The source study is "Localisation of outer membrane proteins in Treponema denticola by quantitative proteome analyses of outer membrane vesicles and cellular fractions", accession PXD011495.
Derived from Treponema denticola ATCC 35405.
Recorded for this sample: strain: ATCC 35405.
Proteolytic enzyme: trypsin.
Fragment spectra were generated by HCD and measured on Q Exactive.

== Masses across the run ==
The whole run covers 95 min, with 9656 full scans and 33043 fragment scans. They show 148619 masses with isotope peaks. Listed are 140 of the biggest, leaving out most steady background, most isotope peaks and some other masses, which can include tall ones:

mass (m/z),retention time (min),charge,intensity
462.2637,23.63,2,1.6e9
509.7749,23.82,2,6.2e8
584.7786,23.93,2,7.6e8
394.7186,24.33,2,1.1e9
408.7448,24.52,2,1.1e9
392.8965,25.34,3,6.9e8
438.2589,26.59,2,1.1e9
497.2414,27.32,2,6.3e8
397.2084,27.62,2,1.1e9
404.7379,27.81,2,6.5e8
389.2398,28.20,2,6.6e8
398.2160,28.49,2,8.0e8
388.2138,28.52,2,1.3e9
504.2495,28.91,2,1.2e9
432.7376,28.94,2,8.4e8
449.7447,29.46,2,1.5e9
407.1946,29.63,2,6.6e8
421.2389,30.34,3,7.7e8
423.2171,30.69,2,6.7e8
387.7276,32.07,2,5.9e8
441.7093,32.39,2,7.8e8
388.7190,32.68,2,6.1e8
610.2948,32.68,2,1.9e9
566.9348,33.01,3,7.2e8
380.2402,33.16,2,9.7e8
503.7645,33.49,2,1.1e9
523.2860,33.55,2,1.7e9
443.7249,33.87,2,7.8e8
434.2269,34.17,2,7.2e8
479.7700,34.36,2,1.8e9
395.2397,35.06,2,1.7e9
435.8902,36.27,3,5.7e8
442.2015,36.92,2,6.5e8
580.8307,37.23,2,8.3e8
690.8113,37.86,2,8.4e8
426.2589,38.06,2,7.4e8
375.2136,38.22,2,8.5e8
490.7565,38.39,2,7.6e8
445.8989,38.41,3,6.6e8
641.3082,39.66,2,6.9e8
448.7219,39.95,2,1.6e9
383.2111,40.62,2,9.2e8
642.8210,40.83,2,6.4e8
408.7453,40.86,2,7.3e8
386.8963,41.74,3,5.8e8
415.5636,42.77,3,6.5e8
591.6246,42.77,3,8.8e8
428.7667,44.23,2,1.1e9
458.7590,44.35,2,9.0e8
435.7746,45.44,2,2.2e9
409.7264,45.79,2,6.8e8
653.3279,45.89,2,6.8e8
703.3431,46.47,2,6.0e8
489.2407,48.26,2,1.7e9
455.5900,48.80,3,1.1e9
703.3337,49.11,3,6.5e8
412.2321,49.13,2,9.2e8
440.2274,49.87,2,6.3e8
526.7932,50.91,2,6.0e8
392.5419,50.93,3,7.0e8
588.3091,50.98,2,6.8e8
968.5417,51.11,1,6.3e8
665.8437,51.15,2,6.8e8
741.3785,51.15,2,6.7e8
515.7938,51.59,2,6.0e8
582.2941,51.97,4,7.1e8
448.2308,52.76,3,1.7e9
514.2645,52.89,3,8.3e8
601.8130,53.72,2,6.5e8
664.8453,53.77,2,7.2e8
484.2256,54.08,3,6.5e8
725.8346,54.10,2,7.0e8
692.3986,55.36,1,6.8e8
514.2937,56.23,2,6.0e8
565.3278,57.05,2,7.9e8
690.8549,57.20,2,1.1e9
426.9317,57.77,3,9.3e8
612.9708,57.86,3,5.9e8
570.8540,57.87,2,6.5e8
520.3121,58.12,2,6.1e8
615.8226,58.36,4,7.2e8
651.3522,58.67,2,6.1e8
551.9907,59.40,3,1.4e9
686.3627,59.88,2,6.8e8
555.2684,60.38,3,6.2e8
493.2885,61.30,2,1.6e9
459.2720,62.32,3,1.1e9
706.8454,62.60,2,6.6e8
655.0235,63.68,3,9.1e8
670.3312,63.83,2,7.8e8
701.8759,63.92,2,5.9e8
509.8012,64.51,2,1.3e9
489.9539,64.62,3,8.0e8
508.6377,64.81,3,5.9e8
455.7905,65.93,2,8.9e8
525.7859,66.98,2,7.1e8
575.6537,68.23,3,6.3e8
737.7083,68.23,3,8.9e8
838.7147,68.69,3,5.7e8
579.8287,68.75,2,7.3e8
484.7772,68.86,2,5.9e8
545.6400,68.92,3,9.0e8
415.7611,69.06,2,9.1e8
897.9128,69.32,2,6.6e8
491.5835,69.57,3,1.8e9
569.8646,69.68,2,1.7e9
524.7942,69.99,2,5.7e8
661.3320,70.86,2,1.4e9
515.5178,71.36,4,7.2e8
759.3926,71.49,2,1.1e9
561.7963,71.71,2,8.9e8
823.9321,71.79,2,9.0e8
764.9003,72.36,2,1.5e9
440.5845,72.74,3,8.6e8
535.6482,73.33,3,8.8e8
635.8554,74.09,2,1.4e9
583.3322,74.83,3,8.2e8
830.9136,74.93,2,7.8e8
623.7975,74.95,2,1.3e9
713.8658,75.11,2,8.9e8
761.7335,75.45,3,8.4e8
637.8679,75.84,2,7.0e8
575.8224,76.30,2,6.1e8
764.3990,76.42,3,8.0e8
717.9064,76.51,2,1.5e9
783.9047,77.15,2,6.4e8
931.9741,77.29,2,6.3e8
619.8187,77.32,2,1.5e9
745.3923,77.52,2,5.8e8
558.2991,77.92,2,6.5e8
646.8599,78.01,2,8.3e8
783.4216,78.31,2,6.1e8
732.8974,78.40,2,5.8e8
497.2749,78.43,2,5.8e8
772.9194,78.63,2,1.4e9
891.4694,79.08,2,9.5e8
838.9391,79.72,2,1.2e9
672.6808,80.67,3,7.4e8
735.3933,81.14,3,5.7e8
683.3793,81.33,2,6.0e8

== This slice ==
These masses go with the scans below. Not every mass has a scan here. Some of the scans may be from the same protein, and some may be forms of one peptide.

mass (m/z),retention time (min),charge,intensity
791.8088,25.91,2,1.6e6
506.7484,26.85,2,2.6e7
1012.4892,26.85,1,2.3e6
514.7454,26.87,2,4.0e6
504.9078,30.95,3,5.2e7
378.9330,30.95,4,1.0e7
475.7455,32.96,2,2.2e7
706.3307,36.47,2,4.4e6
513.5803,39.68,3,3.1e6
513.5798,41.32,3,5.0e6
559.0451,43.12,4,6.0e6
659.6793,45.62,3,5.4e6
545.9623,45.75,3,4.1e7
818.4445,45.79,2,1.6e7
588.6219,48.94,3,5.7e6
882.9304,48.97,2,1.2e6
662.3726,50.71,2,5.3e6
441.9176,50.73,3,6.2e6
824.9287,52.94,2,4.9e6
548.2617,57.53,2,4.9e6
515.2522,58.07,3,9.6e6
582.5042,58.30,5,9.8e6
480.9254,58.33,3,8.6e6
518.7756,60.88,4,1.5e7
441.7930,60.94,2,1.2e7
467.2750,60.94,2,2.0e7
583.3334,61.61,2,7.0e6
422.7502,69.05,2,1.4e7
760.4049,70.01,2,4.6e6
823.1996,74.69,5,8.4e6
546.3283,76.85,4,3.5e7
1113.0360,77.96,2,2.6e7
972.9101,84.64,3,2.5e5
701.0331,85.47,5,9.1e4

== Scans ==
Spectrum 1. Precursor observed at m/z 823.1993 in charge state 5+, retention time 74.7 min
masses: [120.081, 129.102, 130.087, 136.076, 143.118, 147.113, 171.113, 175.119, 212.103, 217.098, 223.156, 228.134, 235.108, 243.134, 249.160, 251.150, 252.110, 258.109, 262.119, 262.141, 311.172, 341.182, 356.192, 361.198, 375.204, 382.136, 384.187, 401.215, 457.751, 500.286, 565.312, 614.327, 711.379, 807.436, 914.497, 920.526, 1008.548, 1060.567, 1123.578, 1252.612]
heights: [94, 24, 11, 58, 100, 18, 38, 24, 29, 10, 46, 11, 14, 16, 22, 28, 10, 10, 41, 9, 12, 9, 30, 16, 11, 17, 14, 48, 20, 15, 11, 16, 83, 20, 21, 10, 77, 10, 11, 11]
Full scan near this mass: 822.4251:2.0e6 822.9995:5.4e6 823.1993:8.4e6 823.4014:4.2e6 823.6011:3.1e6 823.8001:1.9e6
Assigned peaks:
| m/z | ion |
|---|---|
| 120.081 | immonium F |
| 136.076 | immonium Y |
| 143.118 | a2+ |
| 171.113 | b2+ |
| 175.119 | y1+ |
| 212.103 | internal-PN |
| 228.134 | internal-NL |
| 252.110 | internal-HN |
| 262.119 | internal-FN |
| 311.172 | internal-PNV |
| 356.192 | y6++ |
| 375.204 | internal-FNL |
| 382.136 | internal-HED |
| 384.187 | y3-NH3+ |
| 401.215 | y3+ |
| 500.286 | y4+ |
| 614.327 | y5+ |
| 711.379 | y6+ |
| 807.436 | y7-NH3+ |
| 1008.548 | y9+ |
| 1123.578 | y10+ |
| 1252.612 | y11+ |
Potential peptides:
* AVFNLASAHNYGVVYDYC[+57.0215]GHGVGLGVHEDPSIPNVPER selected as M+2	low

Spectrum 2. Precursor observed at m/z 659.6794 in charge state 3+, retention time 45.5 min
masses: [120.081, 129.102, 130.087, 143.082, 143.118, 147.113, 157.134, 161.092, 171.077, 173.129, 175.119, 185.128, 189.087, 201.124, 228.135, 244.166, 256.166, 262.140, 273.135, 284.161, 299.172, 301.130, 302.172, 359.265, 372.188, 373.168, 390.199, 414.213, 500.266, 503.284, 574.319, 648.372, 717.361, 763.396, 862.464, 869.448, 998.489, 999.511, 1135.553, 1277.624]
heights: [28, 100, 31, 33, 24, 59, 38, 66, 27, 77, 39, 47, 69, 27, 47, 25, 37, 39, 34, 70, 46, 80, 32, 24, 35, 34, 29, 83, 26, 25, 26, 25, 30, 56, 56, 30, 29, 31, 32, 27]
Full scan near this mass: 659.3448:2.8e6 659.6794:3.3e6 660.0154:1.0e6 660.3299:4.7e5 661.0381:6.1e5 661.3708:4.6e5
Assigned peaks:
| m/z | ion |
|---|---|
| 129.102 | y1-H2O+ |
| 130.087 | y1-NH3+ |
| 143.082 | internal-AA |
| 147.113 | y1+ |
| 157.134 | internal-IA-CO |
| 161.092 | a2+ |
| 171.077 | b2-H2O+ |
| 173.129 | internal-SI-CO |
| 185.128 | internal-IA |
| 189.087 | b2+ |
| 201.124 | internal-SI |
| 228.135 | internal-AVG |
| 256.166 | internal-IAA |
| 262.140 | y2+ |
| 284.161 | b3-H2O+ |
| 299.172 | internal-AAVG |
| 302.172 | b3+ |
| 372.188 | y3-H2O+ |
| 373.168 | y3-NH3+ |
| 390.199 | y3+ |
| 503.284 | y4+ |
| 574.319 | y5+ |
| 717.361 | y14++ |
| 869.448 | y8+ |
| 998.489 | y9+ |
| 1135.553 | y10+ |
| 1277.624 | y12+ |
Potential peptides:
* TSIAAVGVAAHETGHAIQDK selected as M+1	very high

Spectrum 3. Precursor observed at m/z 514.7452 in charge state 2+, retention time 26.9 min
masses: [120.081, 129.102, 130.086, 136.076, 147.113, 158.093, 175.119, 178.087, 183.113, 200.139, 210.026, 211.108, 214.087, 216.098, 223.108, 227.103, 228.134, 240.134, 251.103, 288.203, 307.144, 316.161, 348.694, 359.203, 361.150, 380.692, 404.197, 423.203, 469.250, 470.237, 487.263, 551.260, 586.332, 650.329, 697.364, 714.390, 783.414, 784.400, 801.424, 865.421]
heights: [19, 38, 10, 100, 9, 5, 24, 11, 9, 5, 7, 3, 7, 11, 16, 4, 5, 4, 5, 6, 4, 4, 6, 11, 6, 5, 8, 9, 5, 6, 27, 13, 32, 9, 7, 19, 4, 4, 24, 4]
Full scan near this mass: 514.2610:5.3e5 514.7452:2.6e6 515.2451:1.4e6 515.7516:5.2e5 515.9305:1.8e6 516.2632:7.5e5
Assigned peaks:
| m/z | ion |
|---|---|
| 136.076 | immonium Y |
| 158.093 | y1-NH3+ |
| 175.119 | y1+ |
| 223.108 | a2+ |
| 251.103 | b2+ |
| 359.203 | y3-CH4SO+ |
| 361.150 | b3-H2O+ |
| 380.692 | y6-H2O++ |
| 423.203 | y3+ |
| 487.263 | y4-CH4SO+ |
| 551.260 | y4+ |
| 586.332 | y5-CH4SO+ |
| 650.329 | y5+ |
| 714.390 | y6-CH4SO+ |
| 801.424 | y7-CH4SO+ |
| 865.421 | y7+ |
Potential peptides:
* YSQVQTM[+15.9949]R	very high

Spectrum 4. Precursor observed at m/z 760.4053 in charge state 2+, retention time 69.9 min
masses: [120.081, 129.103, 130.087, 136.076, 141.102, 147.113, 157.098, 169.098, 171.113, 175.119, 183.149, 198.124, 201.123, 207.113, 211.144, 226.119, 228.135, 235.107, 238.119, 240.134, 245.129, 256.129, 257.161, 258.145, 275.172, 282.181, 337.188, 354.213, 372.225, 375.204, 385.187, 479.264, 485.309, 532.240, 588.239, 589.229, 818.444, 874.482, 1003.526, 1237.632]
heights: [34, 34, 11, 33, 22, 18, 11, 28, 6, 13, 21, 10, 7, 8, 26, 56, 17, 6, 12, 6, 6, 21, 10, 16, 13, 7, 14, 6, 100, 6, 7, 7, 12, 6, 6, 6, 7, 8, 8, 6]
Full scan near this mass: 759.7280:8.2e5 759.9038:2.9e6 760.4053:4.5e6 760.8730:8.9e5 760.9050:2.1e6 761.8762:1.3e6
Assigned peaks: no ion series assigned
Potential peptides: none found

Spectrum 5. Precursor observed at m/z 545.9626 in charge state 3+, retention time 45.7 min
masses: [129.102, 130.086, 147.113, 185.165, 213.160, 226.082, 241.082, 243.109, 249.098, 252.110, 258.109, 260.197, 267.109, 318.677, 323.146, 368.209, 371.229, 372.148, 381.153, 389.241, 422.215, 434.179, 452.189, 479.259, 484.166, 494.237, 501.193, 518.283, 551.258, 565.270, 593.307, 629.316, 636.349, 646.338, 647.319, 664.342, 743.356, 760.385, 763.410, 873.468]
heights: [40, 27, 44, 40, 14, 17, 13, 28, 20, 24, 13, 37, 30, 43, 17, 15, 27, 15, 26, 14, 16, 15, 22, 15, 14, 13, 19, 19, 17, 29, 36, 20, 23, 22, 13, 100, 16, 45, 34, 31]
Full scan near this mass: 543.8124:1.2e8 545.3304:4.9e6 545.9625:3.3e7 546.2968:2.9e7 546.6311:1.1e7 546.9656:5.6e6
Assigned peaks:
| m/z | ion |
|---|---|
| 129.102 | y1-H2O+ |
| 130.086 | y1-NH3+ |
| 147.113 | y1+ |
| 185.165 | a2+ |
| 213.160 | b2+ |
| 243.109 | internal-NQ |
| 249.098 | internal-EH-H2O |
| 252.110 | internal-HN |
| 258.109 | internal-QE |
| 260.197 | y2+ |
| 267.109 | internal-EH |
| 323.146 | internal-HNA |
| 371.229 | y3-H2O+ |
| 381.153 | internal-EHN |
| 389.241 | y3+ |
| 422.215 | internal-HNAV |
| 452.189 | internal-EHNA |
| 479.259 | b4+ |
| 494.237 | internal-LEHN |
| 501.193 | internal-NQEE |
| 518.283 | y4+ |
| 593.307 | b5+ |
| 629.316 | y5-NH3+ |
| 636.349 | a6+ |
| 646.338 | y5+ |
| 647.319 | b6-NH3+ |
| 664.342 | b6+ |
| 743.356 | y6-NH3+ |
| 760.385 | y6+ |
| 763.410 | b7+ |
| 873.468 | y7+ |
Potential peptides:
* VLEHNAVLNQEELK	very high

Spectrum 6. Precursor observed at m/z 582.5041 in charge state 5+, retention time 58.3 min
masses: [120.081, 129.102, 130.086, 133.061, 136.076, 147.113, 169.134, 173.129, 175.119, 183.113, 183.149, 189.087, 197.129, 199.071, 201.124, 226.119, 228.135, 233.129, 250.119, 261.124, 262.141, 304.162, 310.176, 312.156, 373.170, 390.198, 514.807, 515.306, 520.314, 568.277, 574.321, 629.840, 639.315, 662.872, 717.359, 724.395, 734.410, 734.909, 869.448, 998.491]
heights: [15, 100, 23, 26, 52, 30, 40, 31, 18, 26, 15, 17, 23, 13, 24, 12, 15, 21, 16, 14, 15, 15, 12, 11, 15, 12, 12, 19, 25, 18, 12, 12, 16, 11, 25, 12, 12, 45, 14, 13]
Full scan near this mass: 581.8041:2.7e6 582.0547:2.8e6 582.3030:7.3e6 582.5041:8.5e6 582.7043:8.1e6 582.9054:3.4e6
Assigned peaks:
| m/z | ion |
|---|---|
| 129.102 | y1-H2O+ |
| 130.086 | y1-NH3+ |
| 136.076 | immonium Y |
| 147.113 | y1+ |
| 173.129 | a2+ |
| 183.113 | b2-H2O+ |
| 201.124 | b2+ |
| 228.135 | internal-AVG |
| 262.141 | y2+ |
| 312.156 | b3-H2O+ |
| 373.170 | y3-NH3+ |
| 390.198 | y3+ |
| 568.277 | y10++ |
| 574.321 | y5+ |
| 639.315 | y12++ |
| 717.359 | y14++ |
| 869.448 | y8+ |
| 998.491 | y9+ |
Potential peptides:
* LSEPVYDKTSIAAVGVAAHETGHAIQDK selected as M+1	high

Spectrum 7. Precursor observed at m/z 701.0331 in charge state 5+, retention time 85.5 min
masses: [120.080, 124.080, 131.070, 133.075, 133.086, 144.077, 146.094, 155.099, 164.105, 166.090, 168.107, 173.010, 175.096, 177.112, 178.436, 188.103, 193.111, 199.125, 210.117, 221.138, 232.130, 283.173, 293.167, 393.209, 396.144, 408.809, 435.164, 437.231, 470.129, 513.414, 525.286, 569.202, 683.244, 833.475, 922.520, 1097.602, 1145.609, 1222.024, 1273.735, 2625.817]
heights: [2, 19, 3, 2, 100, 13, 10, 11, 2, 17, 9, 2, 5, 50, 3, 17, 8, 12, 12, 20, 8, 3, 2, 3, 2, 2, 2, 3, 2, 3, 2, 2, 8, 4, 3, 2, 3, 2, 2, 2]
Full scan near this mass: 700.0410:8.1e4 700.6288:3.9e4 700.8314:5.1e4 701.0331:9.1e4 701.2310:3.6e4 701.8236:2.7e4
Assigned peaks: no ion series assigned
Potential peptides: no peptide assigned

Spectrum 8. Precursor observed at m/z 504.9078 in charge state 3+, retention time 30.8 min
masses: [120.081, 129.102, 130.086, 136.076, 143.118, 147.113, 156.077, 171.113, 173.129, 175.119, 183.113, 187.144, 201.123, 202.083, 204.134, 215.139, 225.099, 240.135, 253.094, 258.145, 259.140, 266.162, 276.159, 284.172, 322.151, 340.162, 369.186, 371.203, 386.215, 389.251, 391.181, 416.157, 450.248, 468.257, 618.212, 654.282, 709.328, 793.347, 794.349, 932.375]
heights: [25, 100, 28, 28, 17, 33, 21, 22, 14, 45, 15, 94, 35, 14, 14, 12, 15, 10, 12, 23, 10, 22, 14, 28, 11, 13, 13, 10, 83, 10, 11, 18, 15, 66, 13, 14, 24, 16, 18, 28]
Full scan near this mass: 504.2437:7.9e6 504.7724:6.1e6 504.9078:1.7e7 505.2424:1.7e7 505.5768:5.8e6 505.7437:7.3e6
Assigned peaks:
| m/z | ion |
|---|---|
| 129.102 | y1-H2O+ |
| 130.086 | y1-NH3+ |
| 136.076 | immonium Y |
| 143.118 | a2+ |
| 147.113 | y1+ |
| 171.113 | b2+ |
| 202.083 | internal-GGS |
| 240.135 | internal-GSL-H2O |
| 258.145 | internal-GSL |
| 266.162 | y2-H2O+ |
| 284.172 | y2+ |
| 322.151 | internal-PSH |
| 371.203 | y3+ |
| 416.157 | internal-DHY |
| 450.248 | y4-H2O+ |
| 468.257 | y4+ |
Potential peptides:
* IGGSLSDHYDPSHK	high

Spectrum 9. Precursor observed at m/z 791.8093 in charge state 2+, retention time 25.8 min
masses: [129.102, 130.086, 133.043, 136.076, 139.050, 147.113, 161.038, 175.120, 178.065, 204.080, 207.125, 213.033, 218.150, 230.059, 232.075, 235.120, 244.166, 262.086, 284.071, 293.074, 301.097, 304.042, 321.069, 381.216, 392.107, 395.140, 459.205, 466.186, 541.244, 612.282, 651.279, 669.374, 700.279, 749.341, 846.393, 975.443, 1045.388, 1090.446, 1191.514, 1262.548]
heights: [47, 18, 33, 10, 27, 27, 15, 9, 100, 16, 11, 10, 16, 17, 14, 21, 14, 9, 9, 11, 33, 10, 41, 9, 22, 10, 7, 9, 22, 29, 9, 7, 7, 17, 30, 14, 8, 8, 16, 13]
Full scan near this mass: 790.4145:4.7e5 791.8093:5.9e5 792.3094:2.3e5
Assigned peaks: no ion series assigned
Potential peptides: unidentified

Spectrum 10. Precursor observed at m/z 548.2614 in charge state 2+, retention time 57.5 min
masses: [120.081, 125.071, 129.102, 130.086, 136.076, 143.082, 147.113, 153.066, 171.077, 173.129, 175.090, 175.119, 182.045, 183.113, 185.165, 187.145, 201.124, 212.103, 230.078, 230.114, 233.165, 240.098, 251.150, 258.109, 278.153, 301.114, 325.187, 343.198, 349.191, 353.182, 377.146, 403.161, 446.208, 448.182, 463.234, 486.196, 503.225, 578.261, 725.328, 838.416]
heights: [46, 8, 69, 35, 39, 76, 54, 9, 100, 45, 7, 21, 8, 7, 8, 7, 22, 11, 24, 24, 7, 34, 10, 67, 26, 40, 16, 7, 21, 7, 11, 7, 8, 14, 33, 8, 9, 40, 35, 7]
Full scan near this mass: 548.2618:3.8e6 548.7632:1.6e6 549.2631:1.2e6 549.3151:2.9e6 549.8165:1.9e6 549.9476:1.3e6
Assigned peaks: no ion series assigned
Potential peptides: no peptide assigned

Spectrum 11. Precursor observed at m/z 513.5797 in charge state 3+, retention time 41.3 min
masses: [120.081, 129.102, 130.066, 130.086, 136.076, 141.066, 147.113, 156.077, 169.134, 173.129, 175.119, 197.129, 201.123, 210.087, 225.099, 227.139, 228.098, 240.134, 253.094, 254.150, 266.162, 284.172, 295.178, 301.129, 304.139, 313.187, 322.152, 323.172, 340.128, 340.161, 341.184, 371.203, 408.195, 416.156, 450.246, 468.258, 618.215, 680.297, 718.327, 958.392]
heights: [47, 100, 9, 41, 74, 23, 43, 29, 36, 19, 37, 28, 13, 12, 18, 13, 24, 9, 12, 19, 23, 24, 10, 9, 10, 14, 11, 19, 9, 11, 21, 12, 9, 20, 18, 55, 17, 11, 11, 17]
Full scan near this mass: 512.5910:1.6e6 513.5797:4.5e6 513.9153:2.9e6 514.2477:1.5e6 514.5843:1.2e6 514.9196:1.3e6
Against scan 8, the neutral mass is about 26.02 Da heavier. Shared peaks include that scan's y1+, y2+, y3+ and y4+. Shifted by that mass: scan 8's b2+ to 197.129.
Assigned peaks:
| m/z | ion |
|---|---|
| 129.102 | y1-H2O+ |
| 130.086 | y1-NH3+ |
| 136.076 | immonium Y |
| 147.113 | y1+ |
| 169.134 | a2+ |
| 173.129 | internal-SL-CO |
| 197.129 | b2+ |
| 201.123 | internal-SL |
| 225.099 | internal-SH |
| 253.094 | internal-DH |
| 254.150 | b3+ |
| 266.162 | y2-H2O+ |
| 284.172 | y2+ |
| 301.129 | internal-HY |
| 304.139 | internal-PSH-H2O |
| 313.187 | a4+ |
| 322.152 | internal-PSH |
| 323.172 | b4-H2O+ |
| 340.128 | internal-SDH |
| 341.184 | b4+ |
| 371.203 | y3+ |
| 416.156 | internal-DHY |
| 450.246 | y4-H2O+ |
| 468.258 | y4+ |
Potential peptides:
* [+26.0157]-IGGSLSDHYDPSHK	high

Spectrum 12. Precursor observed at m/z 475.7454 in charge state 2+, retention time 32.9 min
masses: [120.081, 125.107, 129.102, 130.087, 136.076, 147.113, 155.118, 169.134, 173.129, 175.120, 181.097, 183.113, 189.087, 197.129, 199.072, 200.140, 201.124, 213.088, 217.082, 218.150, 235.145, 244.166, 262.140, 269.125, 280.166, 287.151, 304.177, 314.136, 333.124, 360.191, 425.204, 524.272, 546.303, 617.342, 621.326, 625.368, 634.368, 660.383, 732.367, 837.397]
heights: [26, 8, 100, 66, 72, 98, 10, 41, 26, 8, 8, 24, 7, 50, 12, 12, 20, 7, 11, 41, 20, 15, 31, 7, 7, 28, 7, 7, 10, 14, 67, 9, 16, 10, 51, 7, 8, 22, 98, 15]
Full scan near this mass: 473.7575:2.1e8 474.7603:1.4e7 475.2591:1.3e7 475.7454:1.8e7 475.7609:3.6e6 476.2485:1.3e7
Assigned peaks:
| m/z | ion |
|---|---|
| 129.102 | y1-H2O+ |
| 130.087 | y1-NH3+ |
| 136.076 | immonium Y |
| 147.113 | y1+ |
| 169.134 | internal-PV-CO |
| 173.129 | a2+ |
| 183.113 | b2-H2O+ |
| 189.087 | internal-SE-CO |
| 197.129 | internal-PV |
| 199.072 | internal-SE-H2O |
| 201.124 | b2+ |
| 217.082 | internal-SE |
| 262.140 | y2+ |
| 314.136 | internal-SEP |
| 360.191 | internal-PVY |
| 425.204 | y3+ |
| 524.272 | y4+ |
| 621.326 | y5+ |
| 837.397 | y7+ |
Potential peptides:
* LSEPVYDK	very high

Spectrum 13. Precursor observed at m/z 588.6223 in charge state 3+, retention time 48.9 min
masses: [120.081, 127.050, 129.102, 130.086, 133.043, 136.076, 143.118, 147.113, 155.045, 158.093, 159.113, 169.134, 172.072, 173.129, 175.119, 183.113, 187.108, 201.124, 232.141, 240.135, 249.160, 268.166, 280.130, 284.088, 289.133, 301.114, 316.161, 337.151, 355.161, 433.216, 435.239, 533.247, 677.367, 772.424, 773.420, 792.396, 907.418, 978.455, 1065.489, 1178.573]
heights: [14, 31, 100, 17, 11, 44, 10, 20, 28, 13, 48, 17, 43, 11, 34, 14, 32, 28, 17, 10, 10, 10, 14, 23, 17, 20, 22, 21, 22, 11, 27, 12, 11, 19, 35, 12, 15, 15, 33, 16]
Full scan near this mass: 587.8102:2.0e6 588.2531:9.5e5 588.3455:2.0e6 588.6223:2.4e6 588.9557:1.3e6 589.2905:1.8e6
Assigned peaks:
| m/z | ion |
|---|---|
| 129.102 | y1-H2O+ |
| 130.086 | y1-NH3+ |
| 133.043 | immonium C(cam) |
| 147.113 | y1+ |
| 155.045 | b2-NH3+ |
| 172.072 | b2+ |
| 284.088 | b3-NH3+ |
| 301.114 | b3+ |
| 435.239 | y3+ |
| 533.247 | y9++ |
| 677.367 | y5+ |
| 792.396 | y6+ |
| 907.418 | y7+ |
| 978.455 | y8+ |
| 1065.489 | y9+ |
| 1178.573 | y10+ |
Potential peptides:
* GNEVSVLSADDEIC[+57.0215]KK	very high

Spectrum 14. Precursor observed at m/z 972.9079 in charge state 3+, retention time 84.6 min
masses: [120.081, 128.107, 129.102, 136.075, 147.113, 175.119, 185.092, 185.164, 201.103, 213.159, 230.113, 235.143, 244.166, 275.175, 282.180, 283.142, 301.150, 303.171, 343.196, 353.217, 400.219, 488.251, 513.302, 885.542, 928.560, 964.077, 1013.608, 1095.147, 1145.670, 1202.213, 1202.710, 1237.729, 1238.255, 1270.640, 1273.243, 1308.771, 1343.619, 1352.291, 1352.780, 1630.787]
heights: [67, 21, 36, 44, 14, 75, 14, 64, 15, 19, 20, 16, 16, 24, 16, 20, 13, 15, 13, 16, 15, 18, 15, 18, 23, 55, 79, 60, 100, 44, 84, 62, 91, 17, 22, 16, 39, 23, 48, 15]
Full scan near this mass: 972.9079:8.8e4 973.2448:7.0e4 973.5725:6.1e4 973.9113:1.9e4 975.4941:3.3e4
Assigned peaks:
| m/z | ion |
|---|---|
| 136.075 | immonium Y |
| 175.119 | y1+ |
| 185.164 | a2+ |
| 213.159 | b2+ |
| 230.113 | internal-SAA |
| 282.180 | b3-H2O+ |
| 301.150 | internal-SAAA |
| 343.196 | internal-LSAA |
| 353.217 | b4-H2O+ |
| 513.302 | b6+ |
| 928.560 | y17++ |
| 964.077 | y18++ |
| 1013.608 | y19++ |
| 1095.147 | y20++ |
| 1145.670 | y21++ |
| 1202.213 | y22++ |
| 1202.710 | y22++ 13C |
| 1237.729 | y23++ |
| 1273.243 | y24++ |
| 1308.771 | y25++ |
| 1352.291 | y26++ |
Potential peptides:
* VLSAAALTYVASALTAMANLLRLILISR selected as M+1	high

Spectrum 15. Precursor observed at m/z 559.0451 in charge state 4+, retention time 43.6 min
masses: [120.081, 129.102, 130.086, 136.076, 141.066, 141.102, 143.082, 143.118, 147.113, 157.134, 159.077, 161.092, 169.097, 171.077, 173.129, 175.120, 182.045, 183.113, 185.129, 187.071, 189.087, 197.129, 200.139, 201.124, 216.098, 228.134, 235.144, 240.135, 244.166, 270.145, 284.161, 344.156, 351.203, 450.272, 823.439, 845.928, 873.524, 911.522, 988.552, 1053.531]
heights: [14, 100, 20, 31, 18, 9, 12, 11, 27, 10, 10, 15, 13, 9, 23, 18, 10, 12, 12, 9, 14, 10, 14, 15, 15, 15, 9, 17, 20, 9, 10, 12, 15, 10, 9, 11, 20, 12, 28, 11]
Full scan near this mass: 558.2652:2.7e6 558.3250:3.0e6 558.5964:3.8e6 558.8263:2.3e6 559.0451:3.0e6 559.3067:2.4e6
Assigned peaks:
| m/z | ion |
|---|---|
| 129.102 | y1-H2O+ |
| 130.086 | y1-NH3+ |
| 147.113 | y1+ |
| 161.092 | a2+ |
| 171.077 | b2-H2O+ |
| 189.087 | b2+ |
| 284.161 | b3-H2O+ |
| 845.928 | y16++ |
Potential peptides:
* TSIAAVGVAAHETGHAIQDKEK	low

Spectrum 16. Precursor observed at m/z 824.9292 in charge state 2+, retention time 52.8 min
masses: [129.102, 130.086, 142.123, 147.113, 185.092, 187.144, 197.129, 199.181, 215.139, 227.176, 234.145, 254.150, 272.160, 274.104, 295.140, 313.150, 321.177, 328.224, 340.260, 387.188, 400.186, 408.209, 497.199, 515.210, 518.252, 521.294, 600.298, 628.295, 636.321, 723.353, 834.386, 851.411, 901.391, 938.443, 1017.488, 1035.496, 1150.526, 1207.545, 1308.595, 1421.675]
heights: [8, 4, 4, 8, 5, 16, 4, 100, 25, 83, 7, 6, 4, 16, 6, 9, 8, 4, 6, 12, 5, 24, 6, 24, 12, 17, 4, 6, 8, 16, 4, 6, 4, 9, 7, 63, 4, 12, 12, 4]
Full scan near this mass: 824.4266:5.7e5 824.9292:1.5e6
Assigned peaks:
| m/z | ion |
|---|---|
| 129.102 | y1-H2O+ |
| 130.086 | y1-NH3+ |
| 147.113 | y1+ |
| 185.092 | internal-PS |
| 187.144 | internal-IT-CO |
| 197.129 | internal-IT-H2O |
| 199.181 | a2+ |
| 215.139 | internal-IT |
| 227.176 | b2+ |
| 234.145 | y2+ |
| 254.150 | internal-ITG-H2O |
| 272.160 | internal-ITG |
| 274.104 | internal-TGD |
| 295.140 | internal-PSQ-H2O |
| 313.150 | internal-PSQ |
| 321.177 | y3+ |
| 328.224 | internal-IIT |
| 340.260 | b3+ |
| 387.188 | internal-ITGD |
| 400.186 | internal-PSQS |
| 408.209 | y4+ |
| 515.210 | internal-PSQSD |
| 518.252 | y10++ |
| 521.294 | y5+ |
| 628.295 | internal-PSQSDI |
| 636.321 | y6+ |
| 723.353 | y7+ |
| 834.386 | y8-NH3+ |
| 851.411 | y8+ |
| 938.443 | y9+ |
| 1017.488 | y10-H2O+ |
| 1035.496 | y10+ |
| 1150.526 | y11+ |
| 1207.545 | y12+ |
| 1308.595 | y13+ |
| 1421.675 | y14+ |
Potential peptides:
* LIITGDPSQSDISSSK selected as M+1	very high

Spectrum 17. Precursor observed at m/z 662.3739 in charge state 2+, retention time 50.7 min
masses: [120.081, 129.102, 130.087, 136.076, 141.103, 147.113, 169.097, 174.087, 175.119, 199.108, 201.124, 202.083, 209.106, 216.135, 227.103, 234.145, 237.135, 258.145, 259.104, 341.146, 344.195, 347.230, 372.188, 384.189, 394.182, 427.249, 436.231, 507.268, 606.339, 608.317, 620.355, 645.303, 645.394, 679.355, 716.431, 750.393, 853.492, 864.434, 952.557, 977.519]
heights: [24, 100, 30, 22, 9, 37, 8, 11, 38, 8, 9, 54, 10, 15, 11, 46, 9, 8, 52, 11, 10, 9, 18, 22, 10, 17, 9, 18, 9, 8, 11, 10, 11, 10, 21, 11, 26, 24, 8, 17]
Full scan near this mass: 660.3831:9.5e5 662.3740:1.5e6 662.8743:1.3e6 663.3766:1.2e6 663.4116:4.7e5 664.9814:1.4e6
Assigned peaks:
| m/z | ion |
|---|---|
| 129.102 | y1-H2O+ |
| 130.087 | y1-NH3+ |
| 147.113 | y1+ |
| 174.087 | a2+ |
| 201.124 | internal-LS |
| 202.083 | b2+ |
| 209.106 | internal-HA |
| 216.135 | y2-H2O+ |
| 234.145 | y2+ |
| 237.135 | internal-VH |
| 258.145 | internal-SGL |
| 259.104 | b3+ |
| 344.195 | a4+ |
| 347.230 | y3+ |
| 372.188 | b4+ |
| 394.182 | internal-HAAN |
| 427.249 | y8++ |
| 608.317 | b6+ |
| 645.394 | y6+ |
| 679.355 | b7+ |
| 716.431 | y7+ |
| 750.393 | b8+ |
| 853.492 | y8+ |
| 864.434 | b9+ |
| 952.557 | y9+ |
| 977.519 | b10+ |
Potential peptides:
* NSGLVHAANLLSK	very high

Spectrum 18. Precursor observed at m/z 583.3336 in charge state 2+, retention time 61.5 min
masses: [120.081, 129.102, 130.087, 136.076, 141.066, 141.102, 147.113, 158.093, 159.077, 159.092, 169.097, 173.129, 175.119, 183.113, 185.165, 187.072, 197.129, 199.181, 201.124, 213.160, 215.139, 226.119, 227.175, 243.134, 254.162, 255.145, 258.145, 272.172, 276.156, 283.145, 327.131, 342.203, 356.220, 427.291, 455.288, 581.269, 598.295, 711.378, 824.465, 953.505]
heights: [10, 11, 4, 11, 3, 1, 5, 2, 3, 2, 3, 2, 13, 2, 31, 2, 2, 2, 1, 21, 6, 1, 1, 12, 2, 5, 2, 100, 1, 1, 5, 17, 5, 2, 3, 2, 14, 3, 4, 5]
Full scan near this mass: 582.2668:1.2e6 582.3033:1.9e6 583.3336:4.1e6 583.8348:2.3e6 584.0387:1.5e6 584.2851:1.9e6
Assigned peaks:
| m/z | ion |
|---|---|
| 158.093 | y1-NH3+ |
| 175.119 | y1+ |
| 185.165 | a2+ |
| 199.181 | internal-LI-CO |
| 213.160 | b2+ |
| 215.139 | internal-IE-CO |
| 227.175 | internal-LI |
| 243.134 | internal-IE |
| 254.162 | y2-H2O+ |
| 255.145 | y2-NH3+ |
| 272.172 | y2+ |
| 327.131 | internal-PND |
| 342.203 | b3+ |
| 356.220 | internal-IEL |
| 427.291 | a4+ |
| 455.288 | b4+ |
| 581.269 | y5-NH3+ |
| 598.295 | y5+ |
| 711.378 | y6+ |
| 824.465 | y7+ |
| 953.505 | y8+ |
Potential peptides:
* VIELIPNDPR	very high

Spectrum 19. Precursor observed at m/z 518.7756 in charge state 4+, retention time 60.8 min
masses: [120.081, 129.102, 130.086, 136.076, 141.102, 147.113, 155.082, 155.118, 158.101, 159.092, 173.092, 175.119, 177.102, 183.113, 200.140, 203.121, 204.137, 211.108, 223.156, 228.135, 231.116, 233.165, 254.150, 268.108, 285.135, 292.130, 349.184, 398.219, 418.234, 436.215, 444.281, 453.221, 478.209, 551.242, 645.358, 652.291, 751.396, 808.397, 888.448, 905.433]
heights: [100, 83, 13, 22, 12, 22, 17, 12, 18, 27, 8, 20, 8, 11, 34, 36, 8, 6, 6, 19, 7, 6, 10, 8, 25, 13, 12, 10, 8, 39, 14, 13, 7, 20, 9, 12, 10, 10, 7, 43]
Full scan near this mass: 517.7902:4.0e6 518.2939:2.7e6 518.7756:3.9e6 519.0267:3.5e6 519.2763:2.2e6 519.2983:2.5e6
Assigned peaks: no ion series assigned
Potential peptides: no peptide assigned

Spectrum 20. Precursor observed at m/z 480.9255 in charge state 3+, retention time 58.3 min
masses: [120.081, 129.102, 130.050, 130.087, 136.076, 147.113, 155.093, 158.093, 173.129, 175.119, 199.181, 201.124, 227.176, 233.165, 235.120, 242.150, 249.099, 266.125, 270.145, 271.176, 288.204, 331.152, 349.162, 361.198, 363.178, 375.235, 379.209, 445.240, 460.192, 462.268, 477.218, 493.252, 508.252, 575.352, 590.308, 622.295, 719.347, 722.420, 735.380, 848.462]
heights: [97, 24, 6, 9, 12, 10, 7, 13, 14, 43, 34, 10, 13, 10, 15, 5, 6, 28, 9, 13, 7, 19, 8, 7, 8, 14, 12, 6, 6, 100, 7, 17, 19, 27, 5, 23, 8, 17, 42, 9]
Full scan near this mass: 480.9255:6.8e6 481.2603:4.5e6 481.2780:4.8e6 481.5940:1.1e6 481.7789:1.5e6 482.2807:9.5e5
Assigned peaks:
| m/z | ion |
|---|---|
| 120.081 | immonium F |
| 158.093 | y1-NH3+ |
| 173.129 | internal-IS-CO |
| 175.119 | y1+ |
| 201.124 | internal-IS |
| 235.120 | internal-PH |
| 242.150 | internal-QL |
| 266.125 | internal-HQ |
| 271.176 | y2-NH3+ |
| 288.204 | y2+ |
| 331.152 | b3-H2O+ |
| 349.162 | b3+ |
| 363.178 | internal-PHQ |
| 375.235 | y3+ |
| 379.209 | internal-HQL |
| 445.240 | y4-NH3+ |
| 460.192 | b4-NH3+ |
| 462.268 | y4+ |
| 477.218 | b4+ |
| 508.252 | internal-HQLE |
| 575.352 | y5+ |
| 590.308 | b5+ |
| 719.347 | b6+ |
| 722.420 | y6+ |
Potential peptides:
* NPHQLEFISSIR	very high

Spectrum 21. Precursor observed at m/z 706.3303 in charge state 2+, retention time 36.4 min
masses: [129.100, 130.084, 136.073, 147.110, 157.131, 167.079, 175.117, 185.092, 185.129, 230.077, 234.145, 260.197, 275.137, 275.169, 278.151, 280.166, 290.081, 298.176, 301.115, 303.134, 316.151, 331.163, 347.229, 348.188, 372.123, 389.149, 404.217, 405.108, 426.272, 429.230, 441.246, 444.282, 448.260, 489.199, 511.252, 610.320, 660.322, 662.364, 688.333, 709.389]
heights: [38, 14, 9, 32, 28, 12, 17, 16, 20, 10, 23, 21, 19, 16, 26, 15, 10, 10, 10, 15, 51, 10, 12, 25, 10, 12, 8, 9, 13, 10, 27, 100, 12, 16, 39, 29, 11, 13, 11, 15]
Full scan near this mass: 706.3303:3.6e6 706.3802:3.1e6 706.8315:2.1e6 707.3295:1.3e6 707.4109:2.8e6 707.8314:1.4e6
Assigned peaks:
| m/z | ion |
|---|---|
| 136.073 | immonium Y |
| 147.110 | y1+ |
| 157.131 | a2+ |
| 185.129 | b2+ |
| 234.145 | y2+ |
| 301.115 | internal-AND |
| 331.163 | y3-NH3+ |
| 348.188 | y3+ |
| 389.149 | internal-C[+57.0215]EV |
| 405.108 | internal-DC[+57.0215]E |
| 511.252 | y4+ |
| 610.320 | y5+ |
| 709.389 | y6+ |
Potential peptides:
* LANDC[+57.0215]EVVYNSK	very high

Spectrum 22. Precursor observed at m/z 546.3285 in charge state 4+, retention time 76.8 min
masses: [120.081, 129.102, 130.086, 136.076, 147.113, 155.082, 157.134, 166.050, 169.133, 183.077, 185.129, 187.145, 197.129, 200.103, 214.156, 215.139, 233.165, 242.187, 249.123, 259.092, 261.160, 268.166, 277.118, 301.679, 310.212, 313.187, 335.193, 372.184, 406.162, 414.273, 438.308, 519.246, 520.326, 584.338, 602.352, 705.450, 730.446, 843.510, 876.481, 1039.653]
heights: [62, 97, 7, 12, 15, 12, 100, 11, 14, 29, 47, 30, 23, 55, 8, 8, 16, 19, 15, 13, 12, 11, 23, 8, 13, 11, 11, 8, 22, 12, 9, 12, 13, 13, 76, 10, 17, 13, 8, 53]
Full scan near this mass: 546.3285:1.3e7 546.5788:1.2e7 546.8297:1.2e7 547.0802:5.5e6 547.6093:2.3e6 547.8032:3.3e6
Assigned peaks:
| m/z | ion |
|---|---|
| 120.081 | immonium F |
| 129.102 | y1-H2O+ |
| 130.086 | y1-NH3+ |
| 147.113 | y1+ |
| 155.082 | internal-PG |
| 157.134 | a2+ |
| 169.133 | internal-PV-CO |
| 185.129 | b2+ |
| 197.129 | internal-PV |
| 200.103 | internal-AQ |
| 233.165 | internal-LF-CO |
| 242.187 | internal-LK |
| 249.123 | internal-FE-CO |
| 259.092 | internal-EE |
| 261.160 | internal-LF |
| 268.166 | internal-PGI |
| 277.118 | internal-FE |
| 301.679 | y6++ |
| 310.212 | internal-PVI |
| 313.187 | internal-LAQ |
| 335.193 | y3+ |
| 406.162 | internal-FEE |
| 438.308 | internal-LKPV |
| 519.246 | internal-LFEE |
| 520.326 | y10++ |
| 584.338 | y6-H2O+ |
| 602.352 | y6+ |
| 730.446 | y7+ |
| 1039.653 | y10+ |
Potential peptides:
* ALAQLFEELKPVIKPGISTK	high

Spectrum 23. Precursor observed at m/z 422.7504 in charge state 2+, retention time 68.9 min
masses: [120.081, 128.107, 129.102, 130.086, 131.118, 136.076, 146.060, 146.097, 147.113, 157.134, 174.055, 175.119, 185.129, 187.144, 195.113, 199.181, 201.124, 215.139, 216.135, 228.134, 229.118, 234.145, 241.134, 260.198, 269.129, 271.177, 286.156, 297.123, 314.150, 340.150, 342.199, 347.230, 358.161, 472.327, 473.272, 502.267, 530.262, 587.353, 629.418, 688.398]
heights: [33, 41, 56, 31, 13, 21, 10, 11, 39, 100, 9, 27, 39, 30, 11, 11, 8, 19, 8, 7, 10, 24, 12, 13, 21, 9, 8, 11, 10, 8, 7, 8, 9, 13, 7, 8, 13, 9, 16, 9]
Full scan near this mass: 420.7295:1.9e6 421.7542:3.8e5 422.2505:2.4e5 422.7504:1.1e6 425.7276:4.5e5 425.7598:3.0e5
Assigned peaks: no ion series assigned
Potential peptides: no confident match

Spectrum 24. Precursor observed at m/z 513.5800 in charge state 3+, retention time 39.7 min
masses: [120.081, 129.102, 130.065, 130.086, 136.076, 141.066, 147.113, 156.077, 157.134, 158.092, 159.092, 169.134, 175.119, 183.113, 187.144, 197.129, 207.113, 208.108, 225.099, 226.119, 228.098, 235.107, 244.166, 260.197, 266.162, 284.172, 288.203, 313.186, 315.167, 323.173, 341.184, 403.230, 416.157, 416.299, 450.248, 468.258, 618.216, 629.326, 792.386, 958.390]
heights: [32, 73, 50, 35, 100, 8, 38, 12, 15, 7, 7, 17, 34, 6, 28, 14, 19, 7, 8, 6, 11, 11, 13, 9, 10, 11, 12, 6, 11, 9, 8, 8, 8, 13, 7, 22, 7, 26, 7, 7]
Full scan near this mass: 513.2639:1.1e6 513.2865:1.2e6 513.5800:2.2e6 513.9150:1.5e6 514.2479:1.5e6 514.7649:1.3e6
Assigned peaks:
| m/z | ion |
|---|---|
| 129.102 | y1-H2O+ |
| 130.086 | y1-NH3+ |
| 136.076 | immonium Y |
| 147.113 | y1+ |
| 169.134 | a2+ |
| 197.129 | b2+ |
| 226.119 | y4-NH3++ |
| 266.162 | y2-H2O+ |
| 284.172 | y2+ |
| 313.186 | a4+ |
| 315.167 | internal-GGSL |
| 323.173 | b4-H2O+ |
| 341.184 | b4+ |
| 416.157 | internal-DHY |
| 450.248 | y4-H2O+ |
| 468.258 | y4+ |
Potential peptides:
* [+26.0157]-IGGSLSDHYDPSHK	low

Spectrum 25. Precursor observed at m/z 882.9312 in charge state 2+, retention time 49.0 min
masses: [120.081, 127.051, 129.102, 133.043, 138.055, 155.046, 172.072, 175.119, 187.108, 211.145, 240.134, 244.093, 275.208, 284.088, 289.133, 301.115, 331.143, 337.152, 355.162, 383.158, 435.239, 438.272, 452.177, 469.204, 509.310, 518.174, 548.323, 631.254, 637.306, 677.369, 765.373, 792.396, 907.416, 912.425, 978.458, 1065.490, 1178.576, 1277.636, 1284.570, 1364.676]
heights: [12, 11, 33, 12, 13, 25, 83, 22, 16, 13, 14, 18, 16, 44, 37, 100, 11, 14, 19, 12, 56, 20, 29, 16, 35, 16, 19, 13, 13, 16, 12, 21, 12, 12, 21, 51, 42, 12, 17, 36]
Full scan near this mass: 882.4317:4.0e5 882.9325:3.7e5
Assigned peaks:
| m/z | ion |
|---|---|
| 129.102 | y1-H2O+ |
| 133.043 | immonium C(cam) |
| 155.046 | b2-NH3+ |
| 172.072 | b2+ |
| 187.108 | internal-VS |
| 244.093 | internal-NE |
| 275.208 | y2+ |
| 284.088 | b3-NH3+ |
| 289.133 | internal-C[+57.0215]K |
| 301.115 | b3+ |
| 383.158 | b4-NH3+ |
| 435.239 | y3+ |
| 469.204 | b5-H2O+ |
| 548.323 | y4+ |
| 677.369 | y5+ |
| 792.396 | y6+ |
| 907.416 | y7+ |
| 978.458 | y8+ |
| 1065.490 | y9+ |
| 1178.576 | y10+ |
| 1277.636 | y11+ |
| 1364.676 | y12+ |
Potential peptides:
* GNEVSVLSADDEIC[+57.0215]KK selected as M+1	very high

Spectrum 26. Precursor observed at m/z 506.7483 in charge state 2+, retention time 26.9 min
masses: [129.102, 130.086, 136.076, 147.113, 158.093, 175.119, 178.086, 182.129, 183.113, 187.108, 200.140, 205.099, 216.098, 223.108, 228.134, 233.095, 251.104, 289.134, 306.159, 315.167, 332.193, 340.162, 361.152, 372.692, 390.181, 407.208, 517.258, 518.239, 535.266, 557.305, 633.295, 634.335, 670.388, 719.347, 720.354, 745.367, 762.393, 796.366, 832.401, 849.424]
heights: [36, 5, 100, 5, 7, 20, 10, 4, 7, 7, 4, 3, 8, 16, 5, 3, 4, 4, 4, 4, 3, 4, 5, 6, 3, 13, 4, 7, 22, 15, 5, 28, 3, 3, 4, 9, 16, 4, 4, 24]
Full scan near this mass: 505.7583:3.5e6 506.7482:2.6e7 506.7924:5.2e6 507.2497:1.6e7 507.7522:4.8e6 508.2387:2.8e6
Relative to scan 3, the neutral mass is about 15.99 Da lighter. The peaks in common include scan 3's b2+ and y1+. Moved by the same mass: scan 3's y3+ to 407.208, y4+ to 535.266, y5+ to 634.335, y7+ to 849.424.
Assigned peaks:
| m/z | ion |
|---|---|
| 136.076 | immonium Y |
| 158.093 | y1-NH3+ |
| 175.119 | y1+ |
| 200.140 | internal-QV-CO |
| 216.098 | internal-SQ |
| 223.108 | a2+ |
| 228.134 | internal-QV |
| 233.095 | b2-H2O+ |
| 251.104 | b2+ |
| 289.134 | y2-NH3+ |
| 306.159 | y2+ |
| 315.167 | internal-SQV |
| 361.152 | b3-H2O+ |
| 372.692 | y6-H2O++ |
| 390.181 | y3-NH3+ |
| 407.208 | y3+ |
| 517.258 | y4-H2O+ |
| 518.239 | y4-NH3+ |
| 535.266 | y4+ |
| 634.335 | y5+ |
| 745.367 | y6-NH3+ |
| 762.393 | y6+ |
| 832.401 | y7-NH3+ |
| 849.424 | y7+ |
Potential peptides:
* YSQVQTMR	very high

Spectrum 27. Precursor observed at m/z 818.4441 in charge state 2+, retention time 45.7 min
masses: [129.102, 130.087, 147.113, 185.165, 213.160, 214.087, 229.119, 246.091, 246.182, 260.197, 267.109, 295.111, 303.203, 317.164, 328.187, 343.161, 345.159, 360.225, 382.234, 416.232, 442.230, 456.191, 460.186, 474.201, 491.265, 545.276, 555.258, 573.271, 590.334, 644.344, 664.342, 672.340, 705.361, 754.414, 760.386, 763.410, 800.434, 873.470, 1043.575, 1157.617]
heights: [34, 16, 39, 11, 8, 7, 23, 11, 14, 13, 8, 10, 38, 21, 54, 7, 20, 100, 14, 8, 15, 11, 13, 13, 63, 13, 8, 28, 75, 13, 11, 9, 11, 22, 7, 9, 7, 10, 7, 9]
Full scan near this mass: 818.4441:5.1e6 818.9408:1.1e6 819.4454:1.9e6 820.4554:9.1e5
Same neutral mass as scan 5, in a different charge state and at about the same time. Recurring here: scan 5's b2+, b6+, b7+, y1+, y2+, y6+ and y7+.
Assigned peaks:
| m/z | ion |
|---|---|
| 129.102 | y1-H2O+ |
| 130.087 | y1-NH3+ |
| 147.113 | y1+ |
| 185.165 | a2+ |
| 213.160 | b2+ |
| 260.197 | y2+ |
| 664.342 | b6+ |
| 760.386 | y6+ |
| 763.410 | b7+ |
| 873.470 | y7+ |
| 1043.575 | y9+ |
| 1157.617 | y10+ |
Potential peptides:
* VLEHNAVLNQEELK	high

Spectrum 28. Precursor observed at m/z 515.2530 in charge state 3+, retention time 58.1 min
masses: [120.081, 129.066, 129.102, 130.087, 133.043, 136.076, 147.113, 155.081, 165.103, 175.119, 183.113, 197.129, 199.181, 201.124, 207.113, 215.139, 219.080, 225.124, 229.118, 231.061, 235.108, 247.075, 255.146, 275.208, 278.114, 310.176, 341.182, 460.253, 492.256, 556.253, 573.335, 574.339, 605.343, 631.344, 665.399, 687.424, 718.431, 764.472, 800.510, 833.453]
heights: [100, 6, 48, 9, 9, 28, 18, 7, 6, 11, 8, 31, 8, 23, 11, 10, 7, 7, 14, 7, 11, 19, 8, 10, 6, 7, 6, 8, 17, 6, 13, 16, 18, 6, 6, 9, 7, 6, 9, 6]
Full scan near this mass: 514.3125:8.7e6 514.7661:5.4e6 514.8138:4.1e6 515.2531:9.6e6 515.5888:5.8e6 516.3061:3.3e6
Assigned peaks:
| m/z | ion |
|---|---|
| 120.081 | immonium F |
| 129.102 | y1-H2O+ |
| 130.087 | y1-NH3+ |
| 133.043 | immonium C(cam) |
| 136.076 | immonium Y |
| 147.113 | y1+ |
| 215.139 | a2+ |
| 225.124 | b2-H2O+ |
| 275.208 | y2+ |
| 665.399 | y5+ |
| 764.472 | y6+ |
Potential peptides:
* ELDDFC[+57.0215]VNYIKK	moderate

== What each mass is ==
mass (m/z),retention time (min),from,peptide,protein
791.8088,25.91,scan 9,unassigned,-
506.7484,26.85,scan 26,YSQVQTMR,Neutral zinc metallopeptidase (Q73KQ4)
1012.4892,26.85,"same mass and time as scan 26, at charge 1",YSQVQTMR,Neutral zinc metallopeptidase (Q73KQ4)
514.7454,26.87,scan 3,YSQVQTM[+15.9949]R,Neutral zinc metallopeptidase (Q73KQ4)
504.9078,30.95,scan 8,IGGSLSDHYDPSHK,Neutral zinc metallopeptidase (Q73KQ4)
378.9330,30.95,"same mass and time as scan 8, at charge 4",IGGSLSDHYDPSHK,Neutral zinc metallopeptidase (Q73KQ4)
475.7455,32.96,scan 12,LSEPVYDK,Neutral zinc metallopeptidase (Q73KQ4)
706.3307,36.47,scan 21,LANDC[+57.0215]EVVYNSK,TPR domain protein (Q73L42)
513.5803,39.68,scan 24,[+26.0157]-IGGSLSDHYDPSHK (only a guess),"Neutral zinc metallopeptidase (Q73KQ4), if the peptide is right"
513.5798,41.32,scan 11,[+26.0157]-IGGSLSDHYDPSHK,Neutral zinc metallopeptidase (Q73KQ4)
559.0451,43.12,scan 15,TSIAAVGVAAHETGHAIQDKEK (uncertain),"Neutral zinc metallopeptidase (Q73KQ4), if the peptide is right"
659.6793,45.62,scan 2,TSIAAVGVAAHETGHAIQDK selected as M+1,Neutral zinc metallopeptidase (Q73KQ4)
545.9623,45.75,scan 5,VLEHNAVLNQEELK,Neutral zinc metallopeptidase (Q73KQ4)
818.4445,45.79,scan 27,VLEHNAVLNQEELK,Neutral zinc metallopeptidase (Q73KQ4)
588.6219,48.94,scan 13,GNEVSVLSADDEIC[+57.0215]KK,PhoH-like protein (Q73NB5)
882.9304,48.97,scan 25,GNEVSVLSADDEIC[+57.0215]KK selected as M+1,PhoH-like protein (Q73NB5)
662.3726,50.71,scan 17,NSGLVHAANLLSK,PhoH-like protein (Q73NB5)
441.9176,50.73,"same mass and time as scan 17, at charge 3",NSGLVHAANLLSK,PhoH-like protein (Q73NB5)
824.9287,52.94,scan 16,LIITGDPSQSDISSSK selected as M+1,PhoH-like protein (Q73NB5)
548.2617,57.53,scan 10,unassigned,-
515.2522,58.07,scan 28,ELDDFC[+57.0215]VNYIKK (uncertain),"map, if the peptide is right"
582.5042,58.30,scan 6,LSEPVYDKTSIAAVGVAAHETGHAIQDK selected as M+1,Neutral zinc metallopeptidase (Q73KQ4)
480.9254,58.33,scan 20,NPHQLEFISSIR,PhoH-like protein (Q73NB5)
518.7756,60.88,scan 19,unassigned,-
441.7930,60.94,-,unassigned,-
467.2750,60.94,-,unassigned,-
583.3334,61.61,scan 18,VIELIPNDPR,TPR domain protein (Q73L42)
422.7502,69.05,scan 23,unassigned,-
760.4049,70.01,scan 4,unassigned,-
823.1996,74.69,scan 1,AVFNLASAHNYGVVYDYC[+57.0215]GHGVGLGVHEDPSIPNVPER selected as M+2 (uncertain),"map, if the peptide is right"
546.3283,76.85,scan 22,ALAQLFEELKPVIKPGISTK,map
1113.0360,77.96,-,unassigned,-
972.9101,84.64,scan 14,VLSAAALTYVASALTAMANLLRLILISR selected as M+1,Neutral zinc metallopeptidase (Q73KQ4)
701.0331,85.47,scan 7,unassigned,-

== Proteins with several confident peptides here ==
- Scans 2, 3, 5, 6, 8, 11, 12, 14, 26 and 27: 7 peptides of Neutral zinc metallopeptidase (TDE_2163, Q73KQ4). These scans cover residues 32-39, 64-77, 81-108, 178-191 and 196-223 of its 226 residues. Scans 15 and 24 may belong here too.
- Scans 13, 16, 17, 20 and 25: 4 peptides of PhoH-like protein (TDE_1240, Q73NB5). These scans cover residues 28-43, 99-110 and 242-270 of its 300 residues.
- Scans 18 and 21: 2 peptides of TPR domain protein (TDE_2023, Q73L42). These scans cover residues 115-124 and 356-367 of its 369 residues.